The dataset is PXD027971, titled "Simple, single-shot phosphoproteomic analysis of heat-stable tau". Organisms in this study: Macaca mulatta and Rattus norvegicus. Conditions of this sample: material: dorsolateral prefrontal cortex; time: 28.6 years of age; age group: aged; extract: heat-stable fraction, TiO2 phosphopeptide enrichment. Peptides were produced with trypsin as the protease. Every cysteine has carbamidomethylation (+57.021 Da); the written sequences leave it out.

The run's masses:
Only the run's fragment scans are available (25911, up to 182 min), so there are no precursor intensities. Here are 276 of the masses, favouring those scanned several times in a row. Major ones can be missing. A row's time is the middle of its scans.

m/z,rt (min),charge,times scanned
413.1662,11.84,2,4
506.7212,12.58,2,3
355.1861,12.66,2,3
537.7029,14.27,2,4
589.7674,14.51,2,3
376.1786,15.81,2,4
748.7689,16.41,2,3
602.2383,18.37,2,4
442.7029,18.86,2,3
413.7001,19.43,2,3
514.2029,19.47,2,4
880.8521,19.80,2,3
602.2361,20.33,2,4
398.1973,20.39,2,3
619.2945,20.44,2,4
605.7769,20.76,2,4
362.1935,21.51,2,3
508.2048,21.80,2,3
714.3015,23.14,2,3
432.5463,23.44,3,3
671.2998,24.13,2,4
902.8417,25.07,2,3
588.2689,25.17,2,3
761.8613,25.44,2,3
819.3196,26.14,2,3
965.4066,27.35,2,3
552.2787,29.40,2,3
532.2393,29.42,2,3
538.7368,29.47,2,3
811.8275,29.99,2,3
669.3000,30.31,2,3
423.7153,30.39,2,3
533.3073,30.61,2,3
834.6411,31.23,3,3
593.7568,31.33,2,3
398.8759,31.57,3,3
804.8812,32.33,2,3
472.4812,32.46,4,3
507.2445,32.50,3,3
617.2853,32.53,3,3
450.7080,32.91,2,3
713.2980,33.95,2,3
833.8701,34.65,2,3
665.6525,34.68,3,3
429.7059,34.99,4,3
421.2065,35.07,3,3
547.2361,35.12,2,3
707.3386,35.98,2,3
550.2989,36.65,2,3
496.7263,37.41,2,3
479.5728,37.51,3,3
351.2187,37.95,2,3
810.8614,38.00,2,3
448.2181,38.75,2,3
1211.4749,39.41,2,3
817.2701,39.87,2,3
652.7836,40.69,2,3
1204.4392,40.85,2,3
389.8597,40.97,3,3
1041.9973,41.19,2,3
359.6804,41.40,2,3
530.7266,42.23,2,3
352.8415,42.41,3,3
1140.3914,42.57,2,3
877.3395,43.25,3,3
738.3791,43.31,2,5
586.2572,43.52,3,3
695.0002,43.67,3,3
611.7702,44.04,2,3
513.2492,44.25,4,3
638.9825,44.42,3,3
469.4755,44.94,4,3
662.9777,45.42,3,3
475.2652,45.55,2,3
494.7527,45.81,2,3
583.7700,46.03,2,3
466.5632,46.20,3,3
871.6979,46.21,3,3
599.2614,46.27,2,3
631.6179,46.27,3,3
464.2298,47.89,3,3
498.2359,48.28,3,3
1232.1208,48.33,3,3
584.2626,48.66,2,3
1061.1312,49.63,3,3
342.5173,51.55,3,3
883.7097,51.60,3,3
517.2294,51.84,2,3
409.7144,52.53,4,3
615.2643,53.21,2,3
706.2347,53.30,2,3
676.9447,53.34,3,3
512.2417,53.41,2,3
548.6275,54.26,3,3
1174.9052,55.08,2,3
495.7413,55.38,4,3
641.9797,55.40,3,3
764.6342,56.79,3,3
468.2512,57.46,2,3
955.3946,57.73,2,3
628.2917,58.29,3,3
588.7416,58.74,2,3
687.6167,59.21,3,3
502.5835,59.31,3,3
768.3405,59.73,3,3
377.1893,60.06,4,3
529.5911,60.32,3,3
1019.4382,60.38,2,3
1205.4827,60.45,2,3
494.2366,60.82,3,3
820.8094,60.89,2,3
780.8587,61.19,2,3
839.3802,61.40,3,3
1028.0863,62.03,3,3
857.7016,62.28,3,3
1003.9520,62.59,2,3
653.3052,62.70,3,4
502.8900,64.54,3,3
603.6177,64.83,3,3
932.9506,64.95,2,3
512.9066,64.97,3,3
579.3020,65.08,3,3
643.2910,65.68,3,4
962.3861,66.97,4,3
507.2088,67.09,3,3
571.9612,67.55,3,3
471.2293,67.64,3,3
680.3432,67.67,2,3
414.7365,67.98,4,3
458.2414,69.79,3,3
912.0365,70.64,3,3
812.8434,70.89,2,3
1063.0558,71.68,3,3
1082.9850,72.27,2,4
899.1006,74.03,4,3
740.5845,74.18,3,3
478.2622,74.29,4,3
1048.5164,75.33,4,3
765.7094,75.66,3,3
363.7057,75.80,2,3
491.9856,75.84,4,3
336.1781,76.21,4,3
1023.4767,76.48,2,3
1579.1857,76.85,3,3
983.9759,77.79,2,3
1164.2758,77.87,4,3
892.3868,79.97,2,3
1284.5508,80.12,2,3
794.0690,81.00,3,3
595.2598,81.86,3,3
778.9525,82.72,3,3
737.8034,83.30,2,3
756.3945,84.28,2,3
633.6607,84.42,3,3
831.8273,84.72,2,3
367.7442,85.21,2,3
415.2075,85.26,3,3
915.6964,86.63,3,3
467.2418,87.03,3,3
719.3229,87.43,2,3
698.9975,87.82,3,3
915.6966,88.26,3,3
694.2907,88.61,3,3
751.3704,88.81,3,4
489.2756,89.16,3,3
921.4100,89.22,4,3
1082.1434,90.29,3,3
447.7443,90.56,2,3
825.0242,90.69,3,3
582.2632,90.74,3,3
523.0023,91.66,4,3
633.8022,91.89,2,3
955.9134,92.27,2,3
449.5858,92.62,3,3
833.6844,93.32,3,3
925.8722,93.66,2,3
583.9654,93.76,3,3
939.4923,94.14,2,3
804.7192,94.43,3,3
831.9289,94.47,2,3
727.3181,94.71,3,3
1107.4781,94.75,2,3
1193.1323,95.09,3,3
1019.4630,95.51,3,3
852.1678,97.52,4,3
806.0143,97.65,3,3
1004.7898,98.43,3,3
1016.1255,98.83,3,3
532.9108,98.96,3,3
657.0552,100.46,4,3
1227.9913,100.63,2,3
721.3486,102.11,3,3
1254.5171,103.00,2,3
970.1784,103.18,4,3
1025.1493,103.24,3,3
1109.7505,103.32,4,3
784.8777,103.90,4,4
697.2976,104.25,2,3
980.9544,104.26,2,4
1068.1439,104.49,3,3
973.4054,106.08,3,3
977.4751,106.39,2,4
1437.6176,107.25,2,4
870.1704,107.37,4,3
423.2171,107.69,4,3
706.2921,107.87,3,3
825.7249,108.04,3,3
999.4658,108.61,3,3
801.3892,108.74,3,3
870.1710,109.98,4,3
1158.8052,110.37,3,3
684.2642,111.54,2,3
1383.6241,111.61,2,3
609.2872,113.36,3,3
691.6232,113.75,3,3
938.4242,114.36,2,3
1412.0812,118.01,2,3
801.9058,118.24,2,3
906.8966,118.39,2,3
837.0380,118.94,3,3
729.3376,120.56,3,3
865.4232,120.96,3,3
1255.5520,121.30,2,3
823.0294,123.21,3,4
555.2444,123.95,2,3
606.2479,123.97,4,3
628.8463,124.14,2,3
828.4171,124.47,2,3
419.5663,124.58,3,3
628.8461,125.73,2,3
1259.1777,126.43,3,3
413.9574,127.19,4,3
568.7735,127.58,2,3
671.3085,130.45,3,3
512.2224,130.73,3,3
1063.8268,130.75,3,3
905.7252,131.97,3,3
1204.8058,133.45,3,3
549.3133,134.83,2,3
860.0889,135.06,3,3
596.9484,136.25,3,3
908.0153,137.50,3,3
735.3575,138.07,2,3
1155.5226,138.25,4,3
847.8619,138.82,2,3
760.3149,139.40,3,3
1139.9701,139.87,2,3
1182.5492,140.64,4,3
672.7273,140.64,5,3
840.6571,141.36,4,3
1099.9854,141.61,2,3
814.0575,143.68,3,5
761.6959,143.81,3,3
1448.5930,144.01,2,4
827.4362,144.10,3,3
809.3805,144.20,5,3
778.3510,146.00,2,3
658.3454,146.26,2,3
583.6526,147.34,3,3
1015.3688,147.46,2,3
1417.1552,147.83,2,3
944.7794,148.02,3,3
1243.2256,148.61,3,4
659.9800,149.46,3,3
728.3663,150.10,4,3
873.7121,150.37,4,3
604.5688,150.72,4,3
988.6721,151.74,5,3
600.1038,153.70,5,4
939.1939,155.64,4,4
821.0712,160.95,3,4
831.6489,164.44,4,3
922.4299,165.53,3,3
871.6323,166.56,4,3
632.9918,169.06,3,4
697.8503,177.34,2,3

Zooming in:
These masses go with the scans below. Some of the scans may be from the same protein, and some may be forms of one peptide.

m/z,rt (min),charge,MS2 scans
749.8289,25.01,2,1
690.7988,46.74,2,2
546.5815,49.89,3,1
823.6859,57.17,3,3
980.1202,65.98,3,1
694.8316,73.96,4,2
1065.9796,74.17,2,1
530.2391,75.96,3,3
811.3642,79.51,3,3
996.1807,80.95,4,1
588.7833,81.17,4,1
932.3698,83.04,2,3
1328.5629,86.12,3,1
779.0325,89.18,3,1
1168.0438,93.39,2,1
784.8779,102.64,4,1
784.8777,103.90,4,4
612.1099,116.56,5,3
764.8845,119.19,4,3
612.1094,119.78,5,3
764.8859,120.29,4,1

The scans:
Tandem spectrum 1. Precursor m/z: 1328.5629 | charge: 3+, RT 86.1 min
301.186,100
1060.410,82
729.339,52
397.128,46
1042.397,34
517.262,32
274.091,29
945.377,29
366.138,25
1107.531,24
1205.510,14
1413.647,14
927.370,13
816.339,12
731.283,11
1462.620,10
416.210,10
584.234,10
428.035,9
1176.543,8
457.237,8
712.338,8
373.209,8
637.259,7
Marked peaks: 301.186: y3 +GPK, 416.210: y4 +N(deam), 517.262: y5 +T, 729.339: y7 +PD, 731.283: b7, 945.377: b9 +VD, 1060.410: b10 +D, 927.370: b9-H2O, 1042.397: b10-H2O
Peptide: EDEKGGDVDDPENQNSALVDTDASGGLT(ph)KESPDTN(deam)GPK isolated at M+1
Estimated probability: 0.60
Next best: none close

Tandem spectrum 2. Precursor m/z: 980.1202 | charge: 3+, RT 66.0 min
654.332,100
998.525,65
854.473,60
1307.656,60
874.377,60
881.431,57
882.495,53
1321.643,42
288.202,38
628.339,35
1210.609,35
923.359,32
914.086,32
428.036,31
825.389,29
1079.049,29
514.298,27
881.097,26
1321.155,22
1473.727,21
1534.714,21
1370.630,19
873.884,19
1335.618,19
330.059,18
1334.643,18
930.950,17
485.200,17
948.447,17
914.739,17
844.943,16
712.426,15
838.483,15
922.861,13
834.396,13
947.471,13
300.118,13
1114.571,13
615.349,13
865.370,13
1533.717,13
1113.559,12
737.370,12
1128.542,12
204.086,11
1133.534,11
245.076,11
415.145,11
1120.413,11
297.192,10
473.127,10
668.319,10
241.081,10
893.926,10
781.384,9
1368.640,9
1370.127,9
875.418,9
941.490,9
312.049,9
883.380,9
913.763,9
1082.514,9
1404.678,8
Marked peaks: -
Peptide: no reliable match

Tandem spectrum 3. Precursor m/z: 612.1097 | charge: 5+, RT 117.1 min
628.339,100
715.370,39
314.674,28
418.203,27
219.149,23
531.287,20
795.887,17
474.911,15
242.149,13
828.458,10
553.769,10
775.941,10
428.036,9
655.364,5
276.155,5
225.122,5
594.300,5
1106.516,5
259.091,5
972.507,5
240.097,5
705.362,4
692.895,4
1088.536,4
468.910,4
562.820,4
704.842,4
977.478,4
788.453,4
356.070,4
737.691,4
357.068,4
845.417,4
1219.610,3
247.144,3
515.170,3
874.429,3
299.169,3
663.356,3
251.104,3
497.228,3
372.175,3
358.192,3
Marked peaks: 418.203: y3 +QDR, 531.287: y4 +L, 628.339: y5 +P, 314.674: y5++, 715.370: y6 +S, 358.192: y6++, 828.458: y7 +L, 972.507: y9 +GS, 704.842: y13++, 242.149: b2 +LQ, 299.169: b3 +G, 692.895: b12++, 225.122: b2-NH3, 775.941: b14-H3PO4++, 1106.516: b20-NH3++
Peptide: LQGLHRQPGLRQPS(ph)PSHDGSLSPLQDR
Estimated probability: 0.90
Next best: none close

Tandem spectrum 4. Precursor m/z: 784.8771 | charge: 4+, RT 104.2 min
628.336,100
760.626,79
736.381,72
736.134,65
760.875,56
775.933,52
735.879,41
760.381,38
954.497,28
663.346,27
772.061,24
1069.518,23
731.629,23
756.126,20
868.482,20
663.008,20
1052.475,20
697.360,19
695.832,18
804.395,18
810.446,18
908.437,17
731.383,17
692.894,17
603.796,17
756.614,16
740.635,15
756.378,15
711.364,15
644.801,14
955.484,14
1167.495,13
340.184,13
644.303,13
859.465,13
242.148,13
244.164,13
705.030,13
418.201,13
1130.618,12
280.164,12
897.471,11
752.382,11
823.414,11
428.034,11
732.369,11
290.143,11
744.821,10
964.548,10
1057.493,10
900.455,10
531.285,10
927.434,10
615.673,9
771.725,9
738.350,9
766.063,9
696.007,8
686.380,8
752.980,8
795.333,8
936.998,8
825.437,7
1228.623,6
Relative to scan 3, the neutral mass is about 79.97 Da heavier. Shared peaks include that scan's b2, b12++, y3, y4 and y5. Shifted by that mass, divided by the ion's charge: scan 3's y6 to 795.333, y9 to 1052.475, y13++ to 744.821.
Marked peaks: 290.143: y2 +DR, 418.201: y3 +Q, 531.285: y4 +L, 628.336: y5 +P, 795.333: y6 +S(ph), 1052.475: y9 +GSL, 1167.495: y10 +D, 744.821: y13++ +PSH, 242.148: b2 +LQ, 692.894: b12++, 697.360: y6-H3PO4, 810.446: y7-H3PO4, 897.471: y8-H3PO4, 954.497: y9-H3PO4, 1069.518: y10-H3PO4, 603.796: y11-H3PO4++, 695.832: y13-H3PO4++, 775.933: b14-H3PO4++, 760.381: parent-H3PO4++++, 760.626: parent-H3PO4++++ isotope, 760.875: parent-H3PO4++++ 2nd isotope
Peptide: LQGLHRQPGLRQPS(ph)PSHDGSLS(ph)PLQDR
Estimated probability: 0.99
Next best: none close

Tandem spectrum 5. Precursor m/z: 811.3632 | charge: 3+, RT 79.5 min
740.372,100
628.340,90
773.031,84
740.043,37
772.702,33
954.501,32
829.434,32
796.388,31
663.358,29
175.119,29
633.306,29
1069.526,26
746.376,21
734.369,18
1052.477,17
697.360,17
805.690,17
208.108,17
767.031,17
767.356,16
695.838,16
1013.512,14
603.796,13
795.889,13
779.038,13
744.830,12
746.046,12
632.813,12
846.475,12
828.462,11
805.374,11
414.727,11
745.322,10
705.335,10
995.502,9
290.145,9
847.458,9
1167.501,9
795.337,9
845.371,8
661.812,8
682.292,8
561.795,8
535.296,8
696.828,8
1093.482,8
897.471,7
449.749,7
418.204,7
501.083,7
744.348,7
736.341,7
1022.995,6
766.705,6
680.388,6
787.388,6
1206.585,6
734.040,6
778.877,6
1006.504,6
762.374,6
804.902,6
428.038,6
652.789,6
Relative to scan 4, the neutral mass is about 704.41 Da lighter. The peaks in common include that scan's y2, y3, y5, y6, y9, y10 and y13++.
Marked peaks: 175.119: y1 +R, 290.145: y2 +D, 418.204: y3 +Q, 628.340: y5 +PL, 795.337: y6 +S(ph), 1052.477: y9 +GSL, 1167.501: y10 +D, 652.789: y11++ +H, 744.830: y13++ +PS, 680.388: b6, 697.360: y6-H3PO4, 897.471: y8-H3PO4, 954.501: y9-H3PO4, 1069.526: y10-H3PO4, 1206.585: y11-H3PO4, 603.796: y11-H3PO4++, 695.838: y13-H3PO4++, 208.108: b2-H2O, 535.296: b5-NH3, 663.358: b6-NH3, 682.292: b12-NH3++, 805.690: parent-NH3+++
Peptide: QPGLRQPS(ph)PSHDGSLS(ph)PLQDR
Estimated probability: 0.98
Next best: none close

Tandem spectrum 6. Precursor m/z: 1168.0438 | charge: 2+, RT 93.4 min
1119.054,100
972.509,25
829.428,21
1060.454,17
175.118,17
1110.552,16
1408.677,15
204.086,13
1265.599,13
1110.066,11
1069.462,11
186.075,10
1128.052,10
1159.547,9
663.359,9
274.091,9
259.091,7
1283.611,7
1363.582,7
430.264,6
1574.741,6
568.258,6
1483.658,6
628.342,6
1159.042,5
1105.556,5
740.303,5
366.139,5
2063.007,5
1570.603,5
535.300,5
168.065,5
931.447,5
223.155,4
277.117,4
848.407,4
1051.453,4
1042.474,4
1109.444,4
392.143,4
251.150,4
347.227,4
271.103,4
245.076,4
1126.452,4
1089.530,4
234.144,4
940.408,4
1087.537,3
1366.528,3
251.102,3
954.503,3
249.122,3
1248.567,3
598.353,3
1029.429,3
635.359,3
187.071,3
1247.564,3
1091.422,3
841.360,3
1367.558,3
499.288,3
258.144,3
Marked peaks: 175.118: y1 +R, 628.342: y5, 972.509: y9, 1087.537: y10 +D, 1408.677: y13 +PSH, 535.300: b5, 663.359: b6 +Q, 1248.567: b11, 1363.582: b12 +D, 954.503: y9-H2O, 1574.741: y15-H3PO4, 829.428: b8-H3PO4, 1265.599: b12-H3PO4, 2063.007: b20-H3PO4, 635.359: a6, 1119.054: parent-H3PO4++, 1159.042: parent-H2O++, 1159.547: parent-NH3++, 258.144: internal GSL
Peptide: (pyro)-QPGLRQPS(ph)PSHDGSLSPLQDR
Estimated probability: 0.90
Next best: none close

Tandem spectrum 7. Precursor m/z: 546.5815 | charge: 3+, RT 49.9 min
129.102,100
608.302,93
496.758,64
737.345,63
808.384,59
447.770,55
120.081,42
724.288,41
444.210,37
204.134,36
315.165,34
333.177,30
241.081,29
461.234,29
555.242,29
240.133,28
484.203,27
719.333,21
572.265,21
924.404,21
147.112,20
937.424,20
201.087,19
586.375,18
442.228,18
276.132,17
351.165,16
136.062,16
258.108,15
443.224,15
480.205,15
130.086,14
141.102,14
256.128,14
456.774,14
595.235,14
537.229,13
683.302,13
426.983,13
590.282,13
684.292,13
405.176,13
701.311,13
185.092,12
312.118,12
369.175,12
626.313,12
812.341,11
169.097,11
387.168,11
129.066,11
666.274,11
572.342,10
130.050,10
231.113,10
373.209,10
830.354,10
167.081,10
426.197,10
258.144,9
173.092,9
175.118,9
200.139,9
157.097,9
Marked peaks: 147.112: y1 +K, 204.134: y2 +G, 333.177: y3 +E, 461.234: y4 +Q, 608.302: y5 +F, 737.345: y6 +E, 369.175: y6++, 808.384: y7 +A, 937.424: y8 +E, 258.144: b2 +EK, 701.311: b6, 830.354: b7 +E, 129.102: y1-H2O, 130.086: y1-NH3, 315.165: y3-H2O, 443.224: y4-H2O, 444.210: y4-NH3, 719.333: y6-H2O, 240.133: b2-H2O, 185.092: b3-H2O++, 484.203: b4-H2O, 555.242: b5-H2O, 683.302: b6-H2O, 812.341: b7-H2O, 173.092: internal EA-CO, 201.087: internal EA, 258.108: internal QE, 276.132: internal FQ, 387.168: internal EFQ-H2O, 405.176: internal EFQ, 120.081: imm(F)
Peptide: EKEDAQEAEFQEGK
Estimated probability: 0.99
Next best: none close

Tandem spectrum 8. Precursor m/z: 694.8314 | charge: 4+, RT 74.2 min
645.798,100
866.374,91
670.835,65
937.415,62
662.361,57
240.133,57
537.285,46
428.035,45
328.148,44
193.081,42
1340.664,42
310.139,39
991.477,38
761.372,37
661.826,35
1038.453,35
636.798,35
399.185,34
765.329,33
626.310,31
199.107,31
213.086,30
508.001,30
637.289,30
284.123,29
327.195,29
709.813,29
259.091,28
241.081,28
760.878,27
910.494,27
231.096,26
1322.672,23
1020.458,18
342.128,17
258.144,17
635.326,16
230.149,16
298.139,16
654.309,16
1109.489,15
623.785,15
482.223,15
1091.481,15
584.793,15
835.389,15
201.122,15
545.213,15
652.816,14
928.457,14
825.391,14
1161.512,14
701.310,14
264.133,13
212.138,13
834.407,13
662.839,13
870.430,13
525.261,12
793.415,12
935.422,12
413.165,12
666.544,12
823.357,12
Marked peaks: 193.081: y2 +SS, 765.329: y7, 866.374: y8 +T, 937.415: y9 +A, 1038.453: y10 +T, 1109.489: y11 +A, 258.144: b2 +EK, 910.494: b8, 584.793: b10++ +EE, 1340.664: b12 +TA, 670.835: b12++, 834.407: b15++ +PTE, 1091.481: y11-H2O, 709.813: y14-H2O++, 240.133: b2-H2O, 793.415: b7-H2O, 626.310: b11-H2O++, 661.826: b12-H2O++, 760.878: b14-H2O++, 761.372: b14-NH3++, 230.149: a2, 199.107: internal PT, 213.086: internal ET-H2O, 231.096: internal ET, 241.081: internal EE-H2O, 259.091: internal EE, 298.139: internal PAE, 310.139: internal PTE-H2O, 328.148: internal PTE, 399.185: internal ETAP, 525.261: internal PAEQV, 654.309: internal PAEQVE
Peptide: EKKPAEQVEETAPTEATATKEEEGSS
Estimated probability: 0.90
Next best: none close

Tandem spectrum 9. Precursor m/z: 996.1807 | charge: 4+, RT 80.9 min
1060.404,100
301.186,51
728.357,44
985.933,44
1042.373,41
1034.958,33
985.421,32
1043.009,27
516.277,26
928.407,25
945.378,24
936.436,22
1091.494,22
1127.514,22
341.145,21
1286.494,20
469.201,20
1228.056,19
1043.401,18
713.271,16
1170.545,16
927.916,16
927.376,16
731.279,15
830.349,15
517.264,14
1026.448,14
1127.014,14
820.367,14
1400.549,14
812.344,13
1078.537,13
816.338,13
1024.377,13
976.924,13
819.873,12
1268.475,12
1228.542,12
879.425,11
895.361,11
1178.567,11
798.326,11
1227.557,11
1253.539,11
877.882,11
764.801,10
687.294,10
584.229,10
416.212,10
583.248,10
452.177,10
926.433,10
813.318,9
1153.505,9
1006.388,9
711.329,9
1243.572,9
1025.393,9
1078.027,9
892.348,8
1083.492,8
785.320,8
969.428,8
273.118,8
Marked peaks: 301.186: y3 +GPK, 516.277: y5 +TN, 728.357: y7 +PD, 895.361: y8 +S(ph), 1253.539: y11 +TKE, 819.873: y16++, 927.916: y18++ +TD, 985.421: y19++ +D, 1034.958: y20++ +V, 1091.494: y21++ +L, 1127.014: y22++ +A, 1170.545: y23++ +S, 1227.557: y24++ +N, 731.279: b7, 830.349: b8 +V, 945.378: b9 +D, 1060.404: b10 +D, 1286.494: b12 +PE, 1400.549: b13 +N, 764.801: b14++ +Q, 711.329: y7-NH3, 926.433: y9-H3PO4, 1006.388: y9-H2O, 936.436: y19-H3PO4++, 976.924: y19-NH3++, 1026.448: y20-NH3++, 1078.027: y22-H3PO4++, 1178.567: y24-H3PO4++, 713.271: b7-H2O, 812.344: b8-H2O, 813.318: b8-NH3, 927.376: b9-H2O, 1268.475: b12-H2O, 892.348: b17-NH3++, 273.118: internal NSA, 341.145: internal PEN, 469.201: internal PENQ, 583.248: internal PENQN, 1078.537: y22-H3PO4++ isotope, 1127.514: y22++ isotope, 1228.056: y24++ isotope
Peptide: EDEKGGDVDDPENQNSALVDTDASGGLTKES(ph)PDTNGPK
Estimated probability: 0.99
Next best: none close

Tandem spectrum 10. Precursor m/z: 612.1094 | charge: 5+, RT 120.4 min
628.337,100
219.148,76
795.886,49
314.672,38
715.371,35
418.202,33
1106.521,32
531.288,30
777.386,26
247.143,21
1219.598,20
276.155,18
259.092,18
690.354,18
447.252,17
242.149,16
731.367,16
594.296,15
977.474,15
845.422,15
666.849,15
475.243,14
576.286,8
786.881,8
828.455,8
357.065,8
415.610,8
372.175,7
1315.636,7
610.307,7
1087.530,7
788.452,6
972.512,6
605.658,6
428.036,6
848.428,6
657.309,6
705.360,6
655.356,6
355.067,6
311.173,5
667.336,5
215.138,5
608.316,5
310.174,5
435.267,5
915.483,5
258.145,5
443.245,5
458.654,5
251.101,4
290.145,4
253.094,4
Same precursor as scan 3, but 3 min later. The peaks in common include that scan's b2, y3, y4, y5, y5++, y6, y7 and y9.
Marked peaks: 290.145: y2 +DR, 418.202: y3 +Q, 531.288: y4 +L, 628.337: y5 +P, 314.672: y5++, 715.371: y6 +S, 828.455: y7 +L, 915.483: y8 +S, 972.512: y9 +G, 1087.530: y10 +D, 242.149: b2 +LQ, 1106.521: b20-NH3++, 258.145: internal GSL
Peptide: LQGLHRQPGLRQPS(ph)PSHDGSLSPLQDR
Estimated probability: 0.65
Next best: LQGLHRQPGLRQPSPS(ph)HDGSLSPLQDR (confidence 0.20)

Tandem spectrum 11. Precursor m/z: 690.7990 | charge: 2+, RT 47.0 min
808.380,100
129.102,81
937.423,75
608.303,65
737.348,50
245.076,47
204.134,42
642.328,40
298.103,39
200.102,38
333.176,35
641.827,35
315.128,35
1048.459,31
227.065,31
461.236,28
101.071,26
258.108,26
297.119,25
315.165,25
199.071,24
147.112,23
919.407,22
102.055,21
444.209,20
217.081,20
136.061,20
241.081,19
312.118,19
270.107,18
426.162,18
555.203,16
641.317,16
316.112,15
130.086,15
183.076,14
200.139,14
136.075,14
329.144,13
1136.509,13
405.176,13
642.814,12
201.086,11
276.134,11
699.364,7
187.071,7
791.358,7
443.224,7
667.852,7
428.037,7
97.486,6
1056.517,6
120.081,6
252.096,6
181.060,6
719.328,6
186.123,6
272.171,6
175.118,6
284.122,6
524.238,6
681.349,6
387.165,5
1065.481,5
Compared with scan 7, this peptide measures about 257.14 Da lighter. Recurring here: scan 7's y1, y2, y3, y4, y5, y6, y7 and y8.
Marked peaks: 147.112: y1 +K, 204.134: y2 +G, 333.176: y3 +E, 461.236: y4 +Q, 608.303: y5 +F, 737.348: y6 +E, 808.380: y7 +A, 937.423: y8 +E, 1065.481: y9 +Q, 1136.509: y10 +A, 245.076: b2 +ED, 316.112: b3 +A, 129.102: y1-H2O, 130.086: y1-NH3, 186.123: y2-H2O, 315.165: y3-H2O, 443.224: y4-H2O, 444.209: y4-NH3, 719.328: y6-H2O, 791.358: y7-NH3, 919.407: y8-H2O, 1048.459: y9-NH3, 524.238: y9-H2O++, 227.065: b2-H2O, 298.103: b3-H2O, 426.162: b4-H2O, 555.203: b5-H2O, 102.055: a1, 217.081: a2, 183.076: internal EA-H2O, 187.071: internal DA, 200.102: internal AQ, 201.086: internal EA, 258.108: internal QE, 276.134: internal FQ, 315.128: internal DAQ, 329.144: internal AQE, 387.165: internal EFQ-H2O, 405.176: internal EFQ, 101.071: imm(Q), 120.081: imm(F)
Peptide: EDAQEAEFQEGK
Estimated probability: 0.99
Next best: none close

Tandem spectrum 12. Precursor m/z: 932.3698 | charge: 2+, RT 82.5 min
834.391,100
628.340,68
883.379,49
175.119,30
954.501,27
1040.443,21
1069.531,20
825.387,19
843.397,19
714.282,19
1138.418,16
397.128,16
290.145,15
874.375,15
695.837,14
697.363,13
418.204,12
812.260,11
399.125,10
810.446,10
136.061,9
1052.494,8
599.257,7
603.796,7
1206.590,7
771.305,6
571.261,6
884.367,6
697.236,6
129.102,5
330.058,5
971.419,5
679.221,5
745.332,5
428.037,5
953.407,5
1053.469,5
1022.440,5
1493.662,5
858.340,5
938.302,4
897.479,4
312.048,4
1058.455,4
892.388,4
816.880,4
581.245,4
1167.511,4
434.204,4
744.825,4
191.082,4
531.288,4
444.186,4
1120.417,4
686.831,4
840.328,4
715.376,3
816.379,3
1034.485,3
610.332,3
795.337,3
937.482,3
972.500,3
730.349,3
Against scan 5, this peptide measures about 568.34 Da lighter. The peaks in common include that scan's y1, y2, y3, y5, y6, y10 and y13++.
Marked peaks: 175.119: y1 +R, 290.145: y2 +D, 418.204: y3 +Q, 531.288: y4 +L, 628.340: y5 +P, 795.337: y6 +S(ph), 1167.511: y10, 744.825: y13++ +PSH, 697.236: b6, 812.260: b7 +D, 610.332: y5-H2O, 697.363: y6-H3PO4, 810.446: y7-H3PO4, 897.479: y8-H3PO4, 954.501: y9-H3PO4, 1069.531: y10-H3PO4, 1206.590: y11-H3PO4, 603.796: y11-H3PO4++, 695.837: y13-H3PO4++, 191.082: b2-H2O, 599.257: b6-H3PO4, 679.221: b6-H2O, 714.282: b7-H3PO4, 771.305: b8-H3PO4, 858.340: b9-H3PO4, 938.302: b9-H2O, 971.419: b10-H3PO4, 1138.418: b11-H3PO4, 883.379: parent-H3PO4++, 745.332: y13++ isotope
Peptide: (pyro)-QPS(ph)PSHDGSLS(ph)PLQDR
Estimated probability: 0.99
Next best: none close

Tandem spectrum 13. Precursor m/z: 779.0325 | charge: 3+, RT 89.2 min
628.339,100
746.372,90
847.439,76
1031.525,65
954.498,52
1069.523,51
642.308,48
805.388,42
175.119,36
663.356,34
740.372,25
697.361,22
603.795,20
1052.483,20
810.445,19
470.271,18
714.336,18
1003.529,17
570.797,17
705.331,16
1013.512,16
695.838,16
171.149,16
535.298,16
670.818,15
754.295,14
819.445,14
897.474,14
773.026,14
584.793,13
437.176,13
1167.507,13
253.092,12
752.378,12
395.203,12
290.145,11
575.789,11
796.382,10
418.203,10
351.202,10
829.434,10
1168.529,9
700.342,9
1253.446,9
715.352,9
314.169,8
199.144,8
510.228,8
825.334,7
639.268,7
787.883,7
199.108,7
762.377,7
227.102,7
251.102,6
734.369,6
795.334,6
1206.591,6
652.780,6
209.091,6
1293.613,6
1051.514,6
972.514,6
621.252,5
Same neutral mass as scan 6, at another charge, but 4 min earlier. A modification may sit on another residue here, which would move the fragments between the two sites. Shared peaks include that scan's b5, b6, y1 and y5.
Marked peaks: 175.119: y1 +R, 290.145: y2 +D, 418.203: y3 +Q, 628.339: y5 +PL, 795.334: y6 +S(ph), 1052.483: y9 +GSL, 1167.507: y10 +D, 652.780: y11++ +H, 209.091: b2 +(pyro)-QP, 535.298: b5 +GLR, 663.356: b6 +Q, 847.439: b8 +PS, 1031.525: b10 +PS, 584.793: b11++ +H, 642.308: b12++ +D, 670.818: b13++ +G, 714.336: b14++ +S, 697.361: y6-H3PO4, 810.445: y7-H3PO4, 897.474: y8-H3PO4, 954.498: y9-H3PO4, 1069.523: y10-H3PO4, 1206.591: y11-H3PO4, 603.795: y11-H3PO4++, 1293.613: y12-H3PO4, 695.838: y13-H3PO4++, 787.883: y15-H3PO4++, 829.434: b8-H2O, 1013.512: b10-H2O, 575.789: b11-H2O++, 705.331: b14-H2O++, 805.388: b16-H3PO4++, 819.445: a8, 1003.529: a10, 746.372: parent-H3PO4+++, 773.026: parent-H2O+++, 253.092: internal HD, 437.176: internal PSHD
Peptide: (pyro)-QPGLRQPSPSHDGSLS(ph)PLQDR
Estimated probability: 0.99
Next best: none close

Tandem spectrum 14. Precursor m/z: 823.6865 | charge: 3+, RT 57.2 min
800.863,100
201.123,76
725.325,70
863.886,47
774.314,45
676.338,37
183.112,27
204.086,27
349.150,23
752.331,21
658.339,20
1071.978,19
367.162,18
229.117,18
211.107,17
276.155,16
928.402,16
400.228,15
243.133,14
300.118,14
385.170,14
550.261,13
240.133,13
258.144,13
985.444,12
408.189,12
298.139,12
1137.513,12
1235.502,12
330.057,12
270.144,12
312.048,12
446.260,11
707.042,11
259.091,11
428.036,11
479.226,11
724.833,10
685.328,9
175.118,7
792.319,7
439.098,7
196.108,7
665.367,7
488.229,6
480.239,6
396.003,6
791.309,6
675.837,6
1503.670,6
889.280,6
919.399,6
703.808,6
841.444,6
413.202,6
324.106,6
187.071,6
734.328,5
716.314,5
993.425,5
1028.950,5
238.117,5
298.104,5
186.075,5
Marked peaks: 408.189: y3 +CTK, 479.226: y4 +A, 550.261: y5 +A, 993.425: y9, 703.808: y12++ +PCR, 1503.670: y13 +P, 752.331: y13++, 800.863: y14++ +P, 229.117: b2 +EV, 863.886: y16-H3PO4++, 928.402: y17-H3PO4++, 1071.978: y20-H3PO4++, 211.107: b2-H2O, 298.139: b3-H2O, 385.170: b4-H2O, 201.123: a2
Peptide: EVSSLEGS(ph)PPPCRGQEEAACTK
Estimated probability: 0.90
Next best: none close

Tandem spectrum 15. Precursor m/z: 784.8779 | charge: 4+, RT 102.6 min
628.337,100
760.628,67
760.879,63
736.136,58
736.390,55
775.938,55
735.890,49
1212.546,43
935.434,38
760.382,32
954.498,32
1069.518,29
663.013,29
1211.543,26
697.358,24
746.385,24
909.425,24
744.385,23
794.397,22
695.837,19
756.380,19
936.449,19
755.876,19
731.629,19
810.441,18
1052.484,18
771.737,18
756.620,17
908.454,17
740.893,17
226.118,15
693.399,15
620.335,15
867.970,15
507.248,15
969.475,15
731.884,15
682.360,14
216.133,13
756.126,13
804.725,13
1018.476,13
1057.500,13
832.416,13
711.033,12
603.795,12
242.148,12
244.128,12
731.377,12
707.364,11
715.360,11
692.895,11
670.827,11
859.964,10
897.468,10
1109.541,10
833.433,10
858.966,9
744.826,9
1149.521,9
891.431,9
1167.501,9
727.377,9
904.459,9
Same precursor as scan 4, but 2 min earlier. Shared peaks include scan 4's b2, b12++, y5, y9, y10 and y13++.
Marked peaks: 628.337: y5, 1052.484: y9, 1167.501: y10 +D, 744.826: y13++ +PSH, 242.148: b2 +LQ, 692.895: b12++, 697.358: y6-H3PO4, 810.441: y7-H3PO4, 897.468: y8-H3PO4, 954.498: y9-H3PO4, 1069.518: y10-H3PO4, 603.795: y11-H3PO4++, 695.837: y13-H3PO4++, 775.938: b14-H3PO4++, 867.970: b16-H3PO4++, 908.454: b16-NH3++, 760.382: parent-H3PO4++++, 693.399: b12++ isotope, 760.628: parent-H3PO4++++ isotope, 760.879: parent-H3PO4++++ 2nd isotope
Peptide: LQGLHRQPGLRQPS(ph)PSHDGSLS(ph)PLQDR
Estimated probability: 0.85
Next best: LQGLHRQPGLRQPS(ph)PSHDGS(ph)LSPLQDR (confidence 0.05)

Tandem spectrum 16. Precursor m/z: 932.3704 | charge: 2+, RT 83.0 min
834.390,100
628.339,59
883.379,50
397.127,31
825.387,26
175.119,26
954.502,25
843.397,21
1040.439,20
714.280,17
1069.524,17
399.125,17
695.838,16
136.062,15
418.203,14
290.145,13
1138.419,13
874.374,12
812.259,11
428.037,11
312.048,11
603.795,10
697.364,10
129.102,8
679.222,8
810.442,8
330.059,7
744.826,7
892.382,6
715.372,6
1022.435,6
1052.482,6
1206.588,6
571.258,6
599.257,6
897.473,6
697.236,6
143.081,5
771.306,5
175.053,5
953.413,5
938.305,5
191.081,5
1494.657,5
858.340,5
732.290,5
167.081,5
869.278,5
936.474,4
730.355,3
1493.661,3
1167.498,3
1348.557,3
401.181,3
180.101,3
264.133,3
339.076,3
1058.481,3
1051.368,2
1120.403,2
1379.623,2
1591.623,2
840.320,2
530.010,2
The same precursor as scan 12. Shared peaks include that scan's b6, b7, y1, y2, y3, y5, y10 and y13++.
Marked peaks: 175.119: y1 +R, 290.145: y2 +D, 418.203: y3 +Q, 628.339: y5 +PL, 1052.482: y9, 1167.498: y10 +D, 744.826: y13++ +PSH, 697.236: b6, 812.259: b7 +D, 869.278: b8 +G, 401.181: y3-NH3, 697.364: y6-H3PO4, 810.442: y7-H3PO4, 897.473: y8-H3PO4, 954.502: y9-H3PO4, 1069.524: y10-H3PO4, 1206.588: y11-H3PO4, 603.795: y11-H3PO4++, 695.838: y13-H3PO4++, 191.081: b2-H2O, 599.257: b6-H3PO4, 679.222: b6-H2O, 714.280: b7-H3PO4, 771.306: b8-H3PO4, 858.340: b9-H3PO4, 938.305: b9-H2O, 1138.419: b11-H3PO4, 1348.557: b13-H3PO4, 883.379: parent-H3PO4++
Peptide: (pyro)-QPS(ph)PSHDGSLS(ph)PLQDR
Estimated probability: 0.85
Next best: (pyro)-QPS(ph)PSHDGS(ph)LSPLQDR (confidence 0.10)

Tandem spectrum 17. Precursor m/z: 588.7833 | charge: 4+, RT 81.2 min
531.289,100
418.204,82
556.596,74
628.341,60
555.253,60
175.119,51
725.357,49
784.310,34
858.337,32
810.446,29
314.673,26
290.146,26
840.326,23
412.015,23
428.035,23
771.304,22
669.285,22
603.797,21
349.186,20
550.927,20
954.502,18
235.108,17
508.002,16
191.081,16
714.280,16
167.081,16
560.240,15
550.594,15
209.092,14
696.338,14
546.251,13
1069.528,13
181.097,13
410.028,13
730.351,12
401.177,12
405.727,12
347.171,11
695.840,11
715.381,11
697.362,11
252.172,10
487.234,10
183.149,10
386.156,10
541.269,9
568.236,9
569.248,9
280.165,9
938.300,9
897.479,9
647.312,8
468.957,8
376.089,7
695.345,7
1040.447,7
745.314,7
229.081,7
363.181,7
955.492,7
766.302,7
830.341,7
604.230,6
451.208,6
Compared with scan 5, the neutral mass is about 79.96 Da lighter. Recurring here: scan 5's y1, y2, y3 and y5.
Marked peaks: 175.119: y1 +R, 290.146: y2 +D, 418.204: y3 +Q, 531.289: y4 +L, 628.341: y5 +P, 314.673: y5++, 401.177: y3-NH3, 697.362: y6-H3PO4, 349.186: y6-H3PO4++, 810.446: y7-H3PO4, 405.727: y7-H3PO4++, 897.479: y8-H3PO4, 954.502: y9-H3PO4, 1069.528: y10-H3PO4, 603.797: y11-H3PO4++, 647.312: y12-H3PO4++, 695.840: y13-H3PO4++, 209.092: b2-NH3, 696.338: y13-H3PO4++ isotope
Peptide: QPGLRQPSPSHDGSLS(ph)PLQDR
Estimated probability: 0.98
Next best: none close

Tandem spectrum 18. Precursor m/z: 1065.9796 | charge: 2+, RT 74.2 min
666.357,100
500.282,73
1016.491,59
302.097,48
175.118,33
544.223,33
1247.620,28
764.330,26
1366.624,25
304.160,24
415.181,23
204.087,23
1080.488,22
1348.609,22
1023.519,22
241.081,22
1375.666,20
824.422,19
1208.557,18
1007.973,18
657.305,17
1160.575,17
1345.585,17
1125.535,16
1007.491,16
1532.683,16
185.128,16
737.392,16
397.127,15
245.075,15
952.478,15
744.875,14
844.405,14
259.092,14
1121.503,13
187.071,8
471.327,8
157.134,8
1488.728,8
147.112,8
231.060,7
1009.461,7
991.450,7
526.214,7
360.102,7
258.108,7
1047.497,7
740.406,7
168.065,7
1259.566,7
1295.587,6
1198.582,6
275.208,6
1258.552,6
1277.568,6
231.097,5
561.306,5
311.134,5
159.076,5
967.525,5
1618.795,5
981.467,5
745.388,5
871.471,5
Marked peaks: 175.118: y1 +R, 304.160: y2 +E, 500.282: y4 +PV, 764.330: y6 +PS(ph), 1121.503: y10, 1258.552: y11 +H, 1345.585: y12 +S, 1007.973: y18++, 231.060: b2 +DD, 302.097: b3 +A, 415.181: b4 +L, 544.223: b5 +E, 657.305: b6 +L, 1009.461: b9 +QSH, 1080.488: b10 +A, 1208.557: b11 +Q, 1295.587: b12 +S, 1366.624: b13 +A, 666.357: y6-H3PO4, 737.392: y7-H3PO4, 824.422: y8-H3PO4, 952.478: y9-H3PO4, 1023.519: y10-H3PO4, 1160.575: y11-H3PO4, 1247.620: y12-H3PO4, 1375.666: y13-H3PO4, 744.875: y14-H3PO4++, 526.214: b5-H2O, 991.450: b9-H2O, 1277.568: b12-H2O, 1348.609: b13-H2O, 1532.683: b15-H3PO4, 1016.491: parent-H3PO4++, 157.134: internal AL-CO, 159.076: internal SA, 185.128: internal AL, 187.071: internal DA
Peptide: DDALELQSHAQSAPS(ph)PVER isolated at M+1
Estimated probability: 0.99
Next best: none close

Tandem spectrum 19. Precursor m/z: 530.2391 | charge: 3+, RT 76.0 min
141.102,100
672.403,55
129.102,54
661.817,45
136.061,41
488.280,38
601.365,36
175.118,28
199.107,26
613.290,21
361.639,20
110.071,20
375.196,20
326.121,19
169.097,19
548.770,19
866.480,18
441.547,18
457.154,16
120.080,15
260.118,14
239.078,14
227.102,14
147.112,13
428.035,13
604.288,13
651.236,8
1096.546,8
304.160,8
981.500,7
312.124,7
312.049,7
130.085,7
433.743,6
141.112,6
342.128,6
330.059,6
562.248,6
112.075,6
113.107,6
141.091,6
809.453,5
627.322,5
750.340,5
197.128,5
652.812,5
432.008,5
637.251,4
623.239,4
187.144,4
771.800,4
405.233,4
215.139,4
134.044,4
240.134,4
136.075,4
Marked peaks: 175.118: y1 +R, 304.160: y2 +E, 375.196: y3 +A, 488.280: y4 +L, 601.365: y5 +L, 672.403: y6 +A, 809.453: y7 +H, 405.233: y7++, 866.480: y8 +G, 433.743: y8++, 981.500: y9 +D, 548.770: y10++ +D, 613.290: y11++ +E, 661.817: y12++ +P, 441.547: y12+++, 604.288: y11-H2O++, 652.812: y12-H2O++, 169.097: b2-H3PO4, 239.078: a2, 197.128: internal VP, 199.107: internal PE-CO, 227.102: internal PE, 342.128: internal PED, 457.154: internal PEDD, 651.236: internal PEDDGH, 110.071: imm(H)
Peptide: S(ph)VPEDDGHALLAER
Estimated probability: 0.99
Next best: none close

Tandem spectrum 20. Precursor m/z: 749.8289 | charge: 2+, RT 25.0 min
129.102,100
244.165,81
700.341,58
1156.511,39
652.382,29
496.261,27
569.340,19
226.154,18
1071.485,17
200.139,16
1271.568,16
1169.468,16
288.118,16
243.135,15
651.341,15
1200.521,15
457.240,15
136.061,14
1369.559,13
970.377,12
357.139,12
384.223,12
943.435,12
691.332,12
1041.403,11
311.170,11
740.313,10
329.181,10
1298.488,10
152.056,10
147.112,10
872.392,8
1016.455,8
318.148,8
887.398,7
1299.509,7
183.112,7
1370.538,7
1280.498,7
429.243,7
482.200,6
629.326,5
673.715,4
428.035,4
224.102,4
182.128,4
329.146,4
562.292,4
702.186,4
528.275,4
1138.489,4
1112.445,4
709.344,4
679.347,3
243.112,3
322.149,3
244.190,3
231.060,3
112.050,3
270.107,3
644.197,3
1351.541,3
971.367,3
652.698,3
Marked peaks: -
Peptide: none found

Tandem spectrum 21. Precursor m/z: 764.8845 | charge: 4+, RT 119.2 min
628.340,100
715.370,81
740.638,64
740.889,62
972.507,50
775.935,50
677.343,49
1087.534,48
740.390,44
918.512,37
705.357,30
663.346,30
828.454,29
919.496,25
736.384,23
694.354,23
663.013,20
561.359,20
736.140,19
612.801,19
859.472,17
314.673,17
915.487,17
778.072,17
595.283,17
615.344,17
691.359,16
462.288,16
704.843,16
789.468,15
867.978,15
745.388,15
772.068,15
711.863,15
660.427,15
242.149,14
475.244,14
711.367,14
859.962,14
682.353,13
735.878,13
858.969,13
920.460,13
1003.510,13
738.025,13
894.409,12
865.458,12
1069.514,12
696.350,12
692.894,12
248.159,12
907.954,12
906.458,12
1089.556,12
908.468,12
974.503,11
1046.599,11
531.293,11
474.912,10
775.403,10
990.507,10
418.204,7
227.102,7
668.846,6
Same neutral mass as scan 3, at another charge, but 2 min later. Recurring here: scan 3's b12++, y3, y5, y5++, y6, y7, y9 and y13++.
Marked peaks: 418.204: y3 +QDR, 628.340: y5 +PL, 314.673: y5++, 715.370: y6 +S, 828.454: y7 +L, 915.487: y8 +S, 972.507: y9 +G, 1087.534: y10 +D, 612.801: y11++ +H, 704.843: y13++ +PS, 242.149: b2 +LQ, 692.894: b12++, 775.935: b14-H3PO4++, 867.978: b16-H3PO4++, 907.954: b16-H2O++, 740.390: parent-H3PO4++++, 740.638: parent-H3PO4++++ isotope, 740.889: parent-H3PO4++++ 2nd isotope
Peptide: LQGLHRQPGLRQPS(ph)PSHDGSLSPLQDR
Estimated probability: 0.90
Next best: none close

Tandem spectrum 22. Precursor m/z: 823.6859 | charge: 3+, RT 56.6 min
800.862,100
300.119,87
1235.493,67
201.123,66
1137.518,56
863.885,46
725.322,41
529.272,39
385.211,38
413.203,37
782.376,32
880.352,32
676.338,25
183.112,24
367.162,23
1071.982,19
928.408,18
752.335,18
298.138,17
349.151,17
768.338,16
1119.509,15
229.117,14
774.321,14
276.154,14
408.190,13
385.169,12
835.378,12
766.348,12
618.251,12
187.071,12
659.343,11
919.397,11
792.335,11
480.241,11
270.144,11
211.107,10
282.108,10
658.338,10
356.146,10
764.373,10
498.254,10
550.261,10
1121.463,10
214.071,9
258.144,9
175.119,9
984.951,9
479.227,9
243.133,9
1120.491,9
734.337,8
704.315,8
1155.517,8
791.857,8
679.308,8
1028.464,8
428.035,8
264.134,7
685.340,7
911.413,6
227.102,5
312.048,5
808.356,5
Same precursor as scan 14. Shared peaks include scan 14's b2, y3, y4, y5, y13++ and y14++.
Marked peaks: 408.190: y3 +CTK, 479.227: y4 +A, 550.261: y5 +A, 679.308: y6 +E, 808.356: y7 +E, 752.335: y13++, 800.862: y14++ +P, 229.117: b2 +EV, 791.857: y14-H2O++, 835.378: y15-H3PO4++, 863.885: y16-H3PO4++, 928.408: y17-H3PO4++, 984.951: y18-H3PO4++, 1028.464: y19-H3PO4++, 1071.982: y20-H3PO4++, 211.107: b2-H2O, 298.138: b3-H2O, 385.169: b4-H2O, 498.254: b5-H2O, 911.413: b17-H3PO4++, 201.123: a2
Peptide: EVSSLEGS(ph)PPPCRGQEEAACTK
Estimated probability: 0.99
Next best: none close

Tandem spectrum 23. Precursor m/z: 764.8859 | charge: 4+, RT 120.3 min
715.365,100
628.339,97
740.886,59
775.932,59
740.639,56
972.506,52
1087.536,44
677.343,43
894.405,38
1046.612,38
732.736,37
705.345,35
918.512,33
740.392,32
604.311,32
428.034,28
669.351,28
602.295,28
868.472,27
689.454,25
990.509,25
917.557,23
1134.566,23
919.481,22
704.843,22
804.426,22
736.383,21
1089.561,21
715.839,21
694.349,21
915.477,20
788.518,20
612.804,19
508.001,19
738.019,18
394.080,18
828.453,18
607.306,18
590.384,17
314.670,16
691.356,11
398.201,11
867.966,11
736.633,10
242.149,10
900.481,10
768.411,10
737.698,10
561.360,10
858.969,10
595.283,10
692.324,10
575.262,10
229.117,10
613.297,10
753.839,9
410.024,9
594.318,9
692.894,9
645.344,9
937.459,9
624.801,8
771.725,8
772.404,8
The same neutral mass as scan 3, in a different charge state, but 3 min later. The peaks in common include scan 3's b2, b12++, y5, y5++, y6, y7, y9 and y13++.
Marked peaks: 628.339: y5, 314.670: y5++, 715.365: y6 +S, 828.453: y7 +L, 915.477: y8 +S, 972.506: y9 +G, 1087.536: y10 +D, 612.804: y11++ +H, 704.843: y13++ +PS, 242.149: b2 +LQ, 692.894: b12++, 775.932: b14-H3PO4++, 867.966: b16-H3PO4++, 740.392: parent-H3PO4++++, 705.345: y13++ isotope, 740.639: parent-H3PO4++++ isotope, 740.886: parent-H3PO4++++ 2nd isotope
Peptide: LQGLHRQPGLRQPS(ph)PSHDGSLSPLQDR
Estimated probability: 0.90
Next best: none close

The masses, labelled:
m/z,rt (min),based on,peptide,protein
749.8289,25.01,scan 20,unknown,-
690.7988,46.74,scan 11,EDAQEAEFQEGK,A kinase-anchoring proteins AKAP-5 and AKAP-12 calmodulin (CaM)-binding domain-containing protein (G7MQ44)
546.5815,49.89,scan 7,EKEDAQEAEFQEGK,A kinase-anchoring proteins AKAP-5 and AKAP-12 calmodulin (CaM)-binding domain-containing protein (G7MQ44)
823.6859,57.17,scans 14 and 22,EVSSLEGS(ph)PPPCRGQEEAACTK,A kinase-anchoring proteins AKAP-5 and AKAP-12 calmodulin (CaM)-binding domain-containing protein (G7MQ44)
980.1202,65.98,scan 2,unknown,-
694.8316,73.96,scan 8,EKKPAEQVEETAPTEATATKEEEGSS,Mitochondrial intermembrane space import and assembly protein 40 (G7NST1)
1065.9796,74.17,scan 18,DDALELQSHAQSAPS(ph)PVER isolated at M+1,A kinase-anchoring proteins AKAP-5 and AKAP-12 calmodulin (CaM)-binding domain-containing protein (G7MQ44)
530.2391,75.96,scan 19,S(ph)VPEDDGHALLAER,A kinase-anchoring proteins AKAP-5 and AKAP-12 calmodulin (CaM)-binding domain-containing protein (G7MQ44)
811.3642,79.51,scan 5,QPGLRQPS(ph)PSHDGSLS(ph)PLQDR,PPP1R14A
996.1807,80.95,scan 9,EDEKGGDVDDPENQNSALVDTDASGGLTKES(ph)PDTNGPK,A kinase-anchoring proteins AKAP-5 and AKAP-12 calmodulin (CaM)-binding domain-containing protein (G7MQ44)
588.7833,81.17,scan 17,QPGLRQPSPSHDGSLS(ph)PLQDR,PPP1R14A
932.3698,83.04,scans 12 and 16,(pyro)-QPS(ph)PSHDGSLS(ph)PLQDR,PPP1R14A
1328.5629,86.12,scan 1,EDEKGGDVDDPENQNSALVDTDASGGLT(ph)KESPDTN(deam)GPK isolated at M+1 (uncertain),"A kinase-anchoring proteins AKAP-5 and AKAP-12 calmodulin (CaM)-binding domain-containing protein (G7MQ44), if the peptide is right"
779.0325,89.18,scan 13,(pyro)-QPGLRQPSPSHDGSLS(ph)PLQDR,PPP1R14A
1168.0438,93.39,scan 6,(pyro)-QPGLRQPS(ph)PSHDGSLSPLQDR,PPP1R14A
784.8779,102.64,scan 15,LQGLHRQPGLRQPS(ph)PSHDGSLS(ph)PLQDR (site uncertain),PPP1R14A
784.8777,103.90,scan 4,LQGLHRQPGLRQPS(ph)PSHDGSLS(ph)PLQDR,PPP1R14A
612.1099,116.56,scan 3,LQGLHRQPGLRQPS(ph)PSHDGSLSPLQDR,PPP1R14A
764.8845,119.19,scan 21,LQGLHRQPGLRQPS(ph)PSHDGSLSPLQDR,PPP1R14A
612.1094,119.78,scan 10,LQGLHRQPGLRQPS(ph)PSHDGSLSPLQDR (site uncertain),PPP1R14A
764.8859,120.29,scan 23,LQGLHRQPGLRQPS(ph)PSHDGSLSPLQDR,PPP1R14A

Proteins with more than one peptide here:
- Scans 3, 4, 5, 6, 10, 12, 13, 15, 16, 17, 21 and 23: 3 peptides of Protein phosphatase 1 regulatory subunit 14 (PPP1R14A, F6XFX8). These scans cover residues 115-141 of its 147 residues.
- Scans 7, 9, 11, 14, 18, 19 and 22: 6 peptides of A kinase-anchoring proteins AKAP-5 and AKAP-12 calmodulin (CaM)-binding domain-containing protein (EGK_15252, G7MQ44). These scans cover residues 1263-1281, 1334-1355, 1621-1634, 1644-1681 and 1684-1697 of its 1729 residues. Scan 1 may belong here too.